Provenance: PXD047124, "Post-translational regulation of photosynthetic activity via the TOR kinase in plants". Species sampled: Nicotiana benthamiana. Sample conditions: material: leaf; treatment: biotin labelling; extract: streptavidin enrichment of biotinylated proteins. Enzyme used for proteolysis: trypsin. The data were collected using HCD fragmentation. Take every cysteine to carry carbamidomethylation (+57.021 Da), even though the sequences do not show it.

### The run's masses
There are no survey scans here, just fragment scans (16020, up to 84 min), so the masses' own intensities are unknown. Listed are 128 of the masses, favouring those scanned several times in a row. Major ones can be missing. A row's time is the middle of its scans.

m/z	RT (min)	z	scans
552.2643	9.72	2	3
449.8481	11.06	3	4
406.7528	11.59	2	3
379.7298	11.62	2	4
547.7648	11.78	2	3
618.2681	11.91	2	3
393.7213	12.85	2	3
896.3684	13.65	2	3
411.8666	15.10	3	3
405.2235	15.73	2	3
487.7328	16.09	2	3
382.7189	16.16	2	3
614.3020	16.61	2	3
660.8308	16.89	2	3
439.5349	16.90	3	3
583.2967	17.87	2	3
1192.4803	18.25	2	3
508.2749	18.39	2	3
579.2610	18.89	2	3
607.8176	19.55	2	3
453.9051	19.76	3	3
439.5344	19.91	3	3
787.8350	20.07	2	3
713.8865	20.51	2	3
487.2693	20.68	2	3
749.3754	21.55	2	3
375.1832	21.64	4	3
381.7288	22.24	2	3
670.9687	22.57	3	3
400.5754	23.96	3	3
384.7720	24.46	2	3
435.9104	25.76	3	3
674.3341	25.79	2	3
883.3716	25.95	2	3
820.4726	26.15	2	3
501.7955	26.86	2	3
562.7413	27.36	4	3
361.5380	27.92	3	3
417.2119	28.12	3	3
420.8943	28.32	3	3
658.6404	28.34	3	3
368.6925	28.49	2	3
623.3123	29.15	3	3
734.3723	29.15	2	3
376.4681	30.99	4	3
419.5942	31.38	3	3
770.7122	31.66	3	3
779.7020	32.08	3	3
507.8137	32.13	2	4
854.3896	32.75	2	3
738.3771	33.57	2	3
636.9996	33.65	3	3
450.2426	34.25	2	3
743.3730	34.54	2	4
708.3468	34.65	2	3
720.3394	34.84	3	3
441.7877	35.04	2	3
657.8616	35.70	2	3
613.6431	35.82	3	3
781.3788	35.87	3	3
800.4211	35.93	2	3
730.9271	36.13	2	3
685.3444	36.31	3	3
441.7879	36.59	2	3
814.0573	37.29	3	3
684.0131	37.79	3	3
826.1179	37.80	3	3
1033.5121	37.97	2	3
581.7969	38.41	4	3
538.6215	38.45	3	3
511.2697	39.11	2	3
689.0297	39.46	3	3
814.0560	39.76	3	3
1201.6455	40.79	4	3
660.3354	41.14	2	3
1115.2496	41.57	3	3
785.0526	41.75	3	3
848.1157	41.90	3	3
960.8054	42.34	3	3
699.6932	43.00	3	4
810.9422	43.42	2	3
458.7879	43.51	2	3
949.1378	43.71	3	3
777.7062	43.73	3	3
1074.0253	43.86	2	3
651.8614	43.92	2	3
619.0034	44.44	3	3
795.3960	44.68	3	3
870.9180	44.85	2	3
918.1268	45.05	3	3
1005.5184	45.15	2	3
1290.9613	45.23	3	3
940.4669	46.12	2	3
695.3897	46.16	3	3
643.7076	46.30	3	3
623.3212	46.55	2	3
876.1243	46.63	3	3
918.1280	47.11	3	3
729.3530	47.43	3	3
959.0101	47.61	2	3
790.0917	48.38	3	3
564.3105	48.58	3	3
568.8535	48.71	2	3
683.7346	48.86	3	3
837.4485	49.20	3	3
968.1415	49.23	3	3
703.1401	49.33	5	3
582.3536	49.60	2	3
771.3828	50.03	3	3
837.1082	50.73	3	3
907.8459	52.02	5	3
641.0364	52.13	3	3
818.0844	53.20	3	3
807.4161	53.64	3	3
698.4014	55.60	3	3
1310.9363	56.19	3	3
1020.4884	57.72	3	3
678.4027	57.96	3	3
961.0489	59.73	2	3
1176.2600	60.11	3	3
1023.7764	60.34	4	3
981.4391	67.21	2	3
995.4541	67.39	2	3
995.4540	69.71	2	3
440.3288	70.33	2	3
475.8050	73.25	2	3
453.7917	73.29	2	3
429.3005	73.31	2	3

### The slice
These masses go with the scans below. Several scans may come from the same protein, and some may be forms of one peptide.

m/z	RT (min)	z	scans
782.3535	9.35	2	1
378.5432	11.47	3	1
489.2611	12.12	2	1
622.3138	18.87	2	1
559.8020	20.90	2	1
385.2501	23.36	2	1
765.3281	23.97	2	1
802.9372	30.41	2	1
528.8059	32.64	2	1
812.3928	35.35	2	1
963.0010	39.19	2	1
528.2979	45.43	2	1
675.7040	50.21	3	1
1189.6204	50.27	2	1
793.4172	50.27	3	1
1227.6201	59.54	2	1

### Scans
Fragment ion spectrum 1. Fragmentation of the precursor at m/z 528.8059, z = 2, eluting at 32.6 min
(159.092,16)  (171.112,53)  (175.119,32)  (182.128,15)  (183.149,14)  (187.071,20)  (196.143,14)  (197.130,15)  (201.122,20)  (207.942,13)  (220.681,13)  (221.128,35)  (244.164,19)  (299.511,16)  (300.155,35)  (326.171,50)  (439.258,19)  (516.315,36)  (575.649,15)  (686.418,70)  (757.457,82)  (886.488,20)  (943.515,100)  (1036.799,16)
Likeliest peptide: LGEAGLDLLR
Chance of being right: 0.99
Protein: D-3-phosphoglycerate dehydrogenase (LOC104227399, A0A1U7WD84, Nicotiana sylvestris)
Matched peaks: 943.515 is y9, 757.457 is y7, 686.418 is y6, 171.112 is b2, 516.315 is y4, 300.155 is b3, 175.119 is y1, 886.488 is y8, 187.071 is internal-GE

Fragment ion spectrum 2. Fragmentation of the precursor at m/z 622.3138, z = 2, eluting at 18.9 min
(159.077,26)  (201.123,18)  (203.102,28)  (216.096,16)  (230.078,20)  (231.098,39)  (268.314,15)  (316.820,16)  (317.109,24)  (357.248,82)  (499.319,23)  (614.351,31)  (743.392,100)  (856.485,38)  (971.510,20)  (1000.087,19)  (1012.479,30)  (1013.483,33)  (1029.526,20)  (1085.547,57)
Likeliest peptide: ASGGDIEDAAPLK
Chance of being right: 0.99
Protein: Plastidic glucose transporter 4 (LOC107762067, A0A1S3X785, Nicotiana tabacum)
Matched peaks: 743.392 is y7, 357.248 is y3, 1085.547 is y11, 856.485 is y8, 614.351 is y6, 159.077 is b2, 317.109 is internal-SGGD, 499.319 is y5, 971.510 is y9, 230.078 is internal-GGD, 216.096 is b3

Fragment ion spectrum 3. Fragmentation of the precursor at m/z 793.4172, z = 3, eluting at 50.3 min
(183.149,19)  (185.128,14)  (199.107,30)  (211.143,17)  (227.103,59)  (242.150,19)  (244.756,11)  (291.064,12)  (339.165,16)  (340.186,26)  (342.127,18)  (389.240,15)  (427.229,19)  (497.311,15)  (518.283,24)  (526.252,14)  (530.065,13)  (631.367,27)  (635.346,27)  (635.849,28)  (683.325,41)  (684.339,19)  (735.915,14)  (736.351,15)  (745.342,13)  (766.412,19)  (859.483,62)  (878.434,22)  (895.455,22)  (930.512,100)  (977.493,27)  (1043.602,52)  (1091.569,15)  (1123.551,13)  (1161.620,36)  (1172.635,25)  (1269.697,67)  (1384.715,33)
Likeliest peptide: QLNAPLEEVDPEIADIIELEK
Chance of being right: 0.99
Protein: Serine hydroxymethyltransferase (LOC104246713, A0A1U7YG19, Nicotiana sylvestris)
Matched peaks: 930.512 is y8, 1269.697 is y11, 859.483 is y7, 227.103 is internal-PE, 1043.602 is y9, 683.325 is internal-PLEEVD, 1384.715 is y12, 199.107 is internal-PE-28, 635.849 is y11^2+ 13C, 977.493 is b9-17, 631.367 is y5, 635.346 is y11^2+, 340.186 is internal-PLE, 1172.635 is y10, 518.283 is y4, 895.455 is b8, 878.434 is b8-17, 242.150 is b2, 183.149 is internal-PL-28, 427.229 is b4, 766.412 is b7, 342.127 is internal-DPE, 211.143 is internal-PL, 339.165 is b3-17, 389.240 is y3, 185.128 is internal-IA, 526.252 is internal-PEIAD

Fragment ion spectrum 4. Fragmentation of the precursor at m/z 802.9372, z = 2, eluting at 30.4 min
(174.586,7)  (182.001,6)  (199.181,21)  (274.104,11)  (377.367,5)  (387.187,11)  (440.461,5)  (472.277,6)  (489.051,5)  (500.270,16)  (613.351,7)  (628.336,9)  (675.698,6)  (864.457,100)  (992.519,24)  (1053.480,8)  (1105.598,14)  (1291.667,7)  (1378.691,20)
Likeliest peptide: LISGELQPTSGTVFR
Chance of being right: 0.90
Protein: ABC transporter F family member 3 (LOC104211385, A0A1U7V8Z0, Nicotiana sylvestris)
Matched peaks: 864.457 is y8, 992.519 is y9, 199.181 is a2, 1378.691 is y13, 500.270 is b5, 1105.598 is y10, 387.187 is internal-ISGE, 274.104 is internal-SGE, 1291.667 is y12, 613.351 is b6, 472.277 is a5

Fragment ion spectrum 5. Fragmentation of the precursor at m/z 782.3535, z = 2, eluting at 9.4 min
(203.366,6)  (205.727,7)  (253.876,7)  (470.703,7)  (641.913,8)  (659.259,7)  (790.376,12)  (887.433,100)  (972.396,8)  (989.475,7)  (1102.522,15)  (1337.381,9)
Likeliest peptide: EASSSNTPGNSSAAAGR
Chance of being right: 0.60
Protein: Protein transport protein sec16 (LOC104227816, A0A1U7WER1, Nicotiana sylvestris), if the peptide is right
Matched peaks: 887.433 is y10, 1102.522 is y12, 790.376 is y9, 659.259 is b7-18

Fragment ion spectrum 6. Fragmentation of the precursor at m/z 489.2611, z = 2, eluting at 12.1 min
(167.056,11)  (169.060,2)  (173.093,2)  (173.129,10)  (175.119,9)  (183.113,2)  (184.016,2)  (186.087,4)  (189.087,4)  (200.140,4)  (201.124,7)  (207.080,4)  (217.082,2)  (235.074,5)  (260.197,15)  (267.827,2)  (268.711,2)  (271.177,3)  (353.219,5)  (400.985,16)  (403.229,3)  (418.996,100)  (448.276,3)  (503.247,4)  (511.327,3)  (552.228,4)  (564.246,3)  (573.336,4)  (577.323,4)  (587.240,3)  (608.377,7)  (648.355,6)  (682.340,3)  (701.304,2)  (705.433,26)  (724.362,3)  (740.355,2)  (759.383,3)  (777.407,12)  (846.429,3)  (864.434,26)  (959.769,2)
Likeliest peptide: ISEAETSIK
Chance of being right: 0.99
Protein: Plastidic glucose transporter 4 (LOC107762067, A0A1S3X785, Nicotiana tabacum)
Matched peaks: 864.434 is y8, 260.197 is y2, 777.407 is y7, 173.129 is a2, 201.124 is b2, 648.355 is y6, 577.323 is y5, 448.276 is y4, 846.429 is y8-18, 759.383 is y7-18, 183.113 is b2-18

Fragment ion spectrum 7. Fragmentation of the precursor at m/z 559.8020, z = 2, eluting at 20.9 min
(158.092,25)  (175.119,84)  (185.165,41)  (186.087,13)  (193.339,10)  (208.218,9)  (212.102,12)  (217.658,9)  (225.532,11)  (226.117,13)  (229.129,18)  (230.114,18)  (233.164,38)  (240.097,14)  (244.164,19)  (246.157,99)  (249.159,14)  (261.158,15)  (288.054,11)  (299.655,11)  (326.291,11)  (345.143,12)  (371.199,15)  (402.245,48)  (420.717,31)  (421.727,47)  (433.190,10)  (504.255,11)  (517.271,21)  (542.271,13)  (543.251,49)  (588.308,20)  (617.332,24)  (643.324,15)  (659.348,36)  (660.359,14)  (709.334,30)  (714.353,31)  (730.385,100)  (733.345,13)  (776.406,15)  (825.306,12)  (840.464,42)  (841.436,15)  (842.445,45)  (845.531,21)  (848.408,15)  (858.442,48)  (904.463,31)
Likeliest peptide: LFQAAADGAVR
Chance of being right: 0.99
Protein: Probable transporter mch1 (LOC104232146, A0A1U7WUI3, Nicotiana sylvestris)
Matched peaks: 730.385 is y8, 175.119 is y1, 858.442 is y9, 402.245 is y4, 233.164 is a2, 659.348 is y7, 420.717 is y9-18^2+, 158.092 is y1-17, 517.271 is y5, 588.308 is y6, 261.158 is b2

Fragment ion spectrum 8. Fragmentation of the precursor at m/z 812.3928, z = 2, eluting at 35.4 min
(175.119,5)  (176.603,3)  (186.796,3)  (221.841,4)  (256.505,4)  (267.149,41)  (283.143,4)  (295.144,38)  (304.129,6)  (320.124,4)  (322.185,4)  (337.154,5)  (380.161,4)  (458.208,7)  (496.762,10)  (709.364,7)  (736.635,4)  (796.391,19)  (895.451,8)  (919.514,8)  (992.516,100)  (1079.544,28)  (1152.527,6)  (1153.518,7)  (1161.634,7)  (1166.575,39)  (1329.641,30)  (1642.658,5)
Likeliest peptide: FFYSSPVSSNSVFR
Chance of being right: 0.99
Protein: protein-serine/threonine phosphatase (LOC104229979, A0A1U7WM25, Nicotiana sylvestris)
Matched peaks: 992.516 is y9, 267.149 is a2, 1166.575 is y11, 295.144 is b2, 1329.641 is y12, 1079.544 is y10, 796.391 is y7, 496.762 is y9^2+, 895.451 is y8, 709.364 is y6, 458.208 is b3, 175.119 is y1, 322.185 is y2

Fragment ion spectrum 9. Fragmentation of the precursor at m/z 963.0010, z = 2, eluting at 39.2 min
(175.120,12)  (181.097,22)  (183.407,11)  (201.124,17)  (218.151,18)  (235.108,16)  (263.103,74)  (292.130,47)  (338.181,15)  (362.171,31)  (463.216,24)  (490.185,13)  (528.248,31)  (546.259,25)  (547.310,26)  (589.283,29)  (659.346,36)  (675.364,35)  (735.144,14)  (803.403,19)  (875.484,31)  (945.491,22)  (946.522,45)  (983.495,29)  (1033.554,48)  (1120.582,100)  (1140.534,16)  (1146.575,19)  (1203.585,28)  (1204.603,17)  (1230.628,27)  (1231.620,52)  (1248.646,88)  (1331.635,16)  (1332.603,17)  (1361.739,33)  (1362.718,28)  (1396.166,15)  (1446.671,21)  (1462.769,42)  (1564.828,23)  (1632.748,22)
Likeliest peptide: DFVTTLQSSASIQSEIAK
Chance of being right: 0.99
Protein: Serine hydroxymethyltransferase (LOC104246713, A0A1U7YG19, Nicotiana sylvestris)
Matched peaks: 1120.582 is y11, 1248.646 is y12, 263.103 is b2, 1231.620 is y12-17, 1033.554 is y10, 946.522 is y9, 1462.769 is y14, 659.346 is b6-18, 675.364 is y6, 1361.739 is y13, 362.171 is b3, 875.484 is y8, 1230.628 is y12-18, 547.310 is y5, 546.259 is b5-18, 463.216 is b4, 218.151 is y2, 201.124 is y2-17, 235.108 is a2

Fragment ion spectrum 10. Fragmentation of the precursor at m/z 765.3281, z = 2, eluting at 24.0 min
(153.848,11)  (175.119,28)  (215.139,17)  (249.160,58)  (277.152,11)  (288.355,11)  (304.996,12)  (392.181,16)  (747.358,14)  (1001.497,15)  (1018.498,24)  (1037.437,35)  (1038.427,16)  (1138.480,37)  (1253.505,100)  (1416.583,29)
Likeliest peptide: not identified

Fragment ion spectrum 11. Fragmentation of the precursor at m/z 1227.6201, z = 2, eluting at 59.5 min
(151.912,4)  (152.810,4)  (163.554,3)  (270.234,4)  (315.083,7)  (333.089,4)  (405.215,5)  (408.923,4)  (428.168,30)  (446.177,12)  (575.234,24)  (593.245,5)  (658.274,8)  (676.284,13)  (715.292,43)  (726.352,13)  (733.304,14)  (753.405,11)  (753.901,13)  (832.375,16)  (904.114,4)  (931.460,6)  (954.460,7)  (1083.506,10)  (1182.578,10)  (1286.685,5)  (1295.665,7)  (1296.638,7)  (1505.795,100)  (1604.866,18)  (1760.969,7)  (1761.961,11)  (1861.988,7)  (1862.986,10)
Likeliest peptide: unassigned

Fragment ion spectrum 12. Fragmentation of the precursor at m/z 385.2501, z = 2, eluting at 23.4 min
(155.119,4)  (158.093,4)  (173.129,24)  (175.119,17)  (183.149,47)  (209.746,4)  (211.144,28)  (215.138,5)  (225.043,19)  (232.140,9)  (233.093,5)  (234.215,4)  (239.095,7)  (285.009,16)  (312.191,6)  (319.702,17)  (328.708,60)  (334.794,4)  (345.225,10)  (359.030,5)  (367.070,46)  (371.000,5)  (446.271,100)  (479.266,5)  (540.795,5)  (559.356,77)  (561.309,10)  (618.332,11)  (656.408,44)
Likeliest peptide: LPLTLGR
Chance of being right: 0.90
Protein: protein-serine/threonine phosphatase (LOC104229979, A0A1U7WM25, Nicotiana sylvestris)
Matched peaks: 446.271 is y4, 559.356 is y5, 328.708 is y6^2+, 183.149 is a2, 656.408 is y6, 211.144 is b2, 175.119 is y1, 319.702 is y6-18^2+, 345.225 is y3, 232.140 is y2, 312.191 is internal-PLT, 215.138 is internal-LT, 158.093 is y1-17

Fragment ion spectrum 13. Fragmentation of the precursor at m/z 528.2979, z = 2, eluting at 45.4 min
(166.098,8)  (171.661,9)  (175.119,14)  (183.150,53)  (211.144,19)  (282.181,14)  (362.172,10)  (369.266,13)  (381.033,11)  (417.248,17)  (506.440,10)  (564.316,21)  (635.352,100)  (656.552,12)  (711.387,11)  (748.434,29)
Likeliest peptide: (-17.03)-QVPIAFLER
Chance of being right: 0.99
Protein: a variant or close relative of Vesicle-associated membrane protein 722 (LOC104226719, A0A1U7WS50, Nicotiana sylvestris)
Matched peaks: 635.352 is y5, 183.150 is internal-PI-28, 748.434 is y6, 564.316 is y4, 211.144 is internal-PI, 417.248 is y3, 282.181 is internal-PIA, 175.119 is y1

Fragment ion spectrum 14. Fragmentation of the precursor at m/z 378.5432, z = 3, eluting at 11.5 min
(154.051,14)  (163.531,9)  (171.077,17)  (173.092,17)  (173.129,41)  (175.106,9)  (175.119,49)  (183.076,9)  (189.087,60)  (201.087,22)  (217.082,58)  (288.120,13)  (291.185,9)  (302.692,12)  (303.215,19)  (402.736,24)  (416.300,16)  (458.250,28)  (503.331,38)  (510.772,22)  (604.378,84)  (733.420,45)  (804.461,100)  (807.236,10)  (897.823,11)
Relative to scan 6, the neutral mass is about 156.10 Da heavier. Shifted by that mass: that scan's y2 to 416.300 (y3 here), y4 to 604.378 (y5 here), y5 to 733.420 (y6 here), y6 to 804.461 (y7 here).
Likeliest peptide: ISEAETSIKR
Chance of being right: 0.99
Protein: Plastidic glucose transporter 4 (LOC107762067, A0A1S3X785, Nicotiana tabacum)
Matched peaks: 804.461 is y7, 604.378 is y5, 189.087 is internal-TS, 217.082 is internal-SE, 175.119 is y1, 733.420 is y6, 173.129 is a2, 503.331 is y4, 458.250 is y8-18^2+, 402.736 is y7^2+, 201.087 is internal-EA, 510.772 is y9^2+, 303.215 is y2, 171.077 is internal-TS-18, 173.092 is internal-EA-28, 416.300 is y3, 288.120 is internal-SEA, 302.692 is y5^2+, 183.076 is internal-EA-18

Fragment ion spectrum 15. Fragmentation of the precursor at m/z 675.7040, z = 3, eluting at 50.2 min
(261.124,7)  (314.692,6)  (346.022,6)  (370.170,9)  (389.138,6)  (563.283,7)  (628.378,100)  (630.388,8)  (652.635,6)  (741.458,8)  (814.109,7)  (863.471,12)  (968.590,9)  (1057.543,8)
Likeliest peptide: no peptide assigned

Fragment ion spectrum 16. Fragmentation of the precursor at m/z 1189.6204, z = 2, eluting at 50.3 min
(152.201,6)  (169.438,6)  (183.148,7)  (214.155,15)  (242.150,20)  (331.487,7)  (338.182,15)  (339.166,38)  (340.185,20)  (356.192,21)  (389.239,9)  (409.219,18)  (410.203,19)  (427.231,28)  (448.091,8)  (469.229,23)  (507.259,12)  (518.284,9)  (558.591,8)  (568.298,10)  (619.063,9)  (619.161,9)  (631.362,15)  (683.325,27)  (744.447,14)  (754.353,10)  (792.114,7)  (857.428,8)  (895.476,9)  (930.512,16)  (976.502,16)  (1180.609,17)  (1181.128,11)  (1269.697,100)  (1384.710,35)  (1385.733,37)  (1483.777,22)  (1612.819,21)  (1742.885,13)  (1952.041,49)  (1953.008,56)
The same neutral mass as scan 3, at another charge and at about the same time. Recurring here: scan 3's b2, b4, y3, y4, y5, y8, y11 and y12.
Likeliest peptide: QLNAPLEEVDPEIADIIELEK
Chance of being right: 0.99
Protein: Serine hydroxymethyltransferase (LOC104246713, A0A1U7YG19, Nicotiana sylvestris)
Matched peaks: 1269.697 is y11, 1952.041 is y17, 339.166 is b3-17, 1384.710 is y12, 427.231 is b4, 683.325 is internal-PLEEVD, 469.229 is internal-PLEE, 1483.777 is y13, 356.192 is b3, 1612.819 is y14, 242.150 is b2, 340.185 is internal-PLE, 410.203 is b4-17, 409.219 is b4-18, 1180.609 is precursor-18^2+, 930.512 is y8, 976.502 is y17^2+, 338.182 is b3-18, 631.362 is y5, 214.155 is a2, 744.447 is y6, 507.259 is b5-17, 1181.128 is precursor-17^2+, 568.298 is internal-PLEEV, 389.239 is y3, 518.284 is y4

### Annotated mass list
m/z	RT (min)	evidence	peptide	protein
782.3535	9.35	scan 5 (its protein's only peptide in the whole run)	EASSSNTPGNSSAAAGR (uncertain)	Protein transport protein sec16 (A0A1U7WER1), if the peptide is right (rests on one peptide)
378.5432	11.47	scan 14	ISEAETSIKR	Plastidic glucose transporter 4 (A0A1S3X785)
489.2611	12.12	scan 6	ISEAETSIK	Plastidic glucose transporter 4 (A0A1S3X785)
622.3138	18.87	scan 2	ASGGDIEDAAPLK	Plastidic glucose transporter 4 (A0A1S3X785)
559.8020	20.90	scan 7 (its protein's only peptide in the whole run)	LFQAAADGAVR	Probable transporter mch1 (A0A1U7WUI3) (rests on one peptide)
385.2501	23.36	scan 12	LPLTLGR	protein-serine/threonine phosphatase (A0A1U7WM25)
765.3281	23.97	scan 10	unknown	-
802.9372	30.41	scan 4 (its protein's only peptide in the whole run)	LISGELQPTSGTVFR	ABC transporter F family member 3 (A0A1U7V8Z0) (rests on one peptide)
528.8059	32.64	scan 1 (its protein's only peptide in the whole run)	LGEAGLDLLR	D-3-phosphoglycerate dehydrogenase (A0A1U7WD84) (rests on one peptide)
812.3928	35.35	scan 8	FFYSSPVSSNSVFR	protein-serine/threonine phosphatase (A0A1U7WM25)
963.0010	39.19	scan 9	DFVTTLQSSASIQSEIAK	Serine hydroxymethyltransferase (A0A1U7YG19)
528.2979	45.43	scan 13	(-17.03)-QVPIAFLER	a variant or close relative of Vesicle-associated membrane protein 722 (A0A1U7WS50)
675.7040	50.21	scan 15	unknown	-
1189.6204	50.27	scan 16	QLNAPLEEVDPEIADIIELEK	Serine hydroxymethyltransferase (A0A1U7YG19)
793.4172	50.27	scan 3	QLNAPLEEVDPEIADIIELEK	Serine hydroxymethyltransferase (A0A1U7YG19)
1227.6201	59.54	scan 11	unknown	-

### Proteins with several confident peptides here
- Scans 2, 6 and 14: 3 peptides of Plastidic glucose transporter 4 (LOC107762067, A0A1S3X785, Nicotiana tabacum). These scans cover residues 85-97 and 298-307 of its 547 residues.
- Scans 3, 9 and 16: 2 peptides of Serine hydroxymethyltransferase (LOC104246713, A0A1U7YG19, Nicotiana sylvestris). These scans cover residues 51-71 and 475-492 of its 518 residues.
- Scans 8 and 12: 2 peptides of protein-serine/threonine phosphatase (LOC104229979, A0A1U7WM25, Nicotiana sylvestris). These scans cover residues 51-64 and 227-233 of its 610 residues.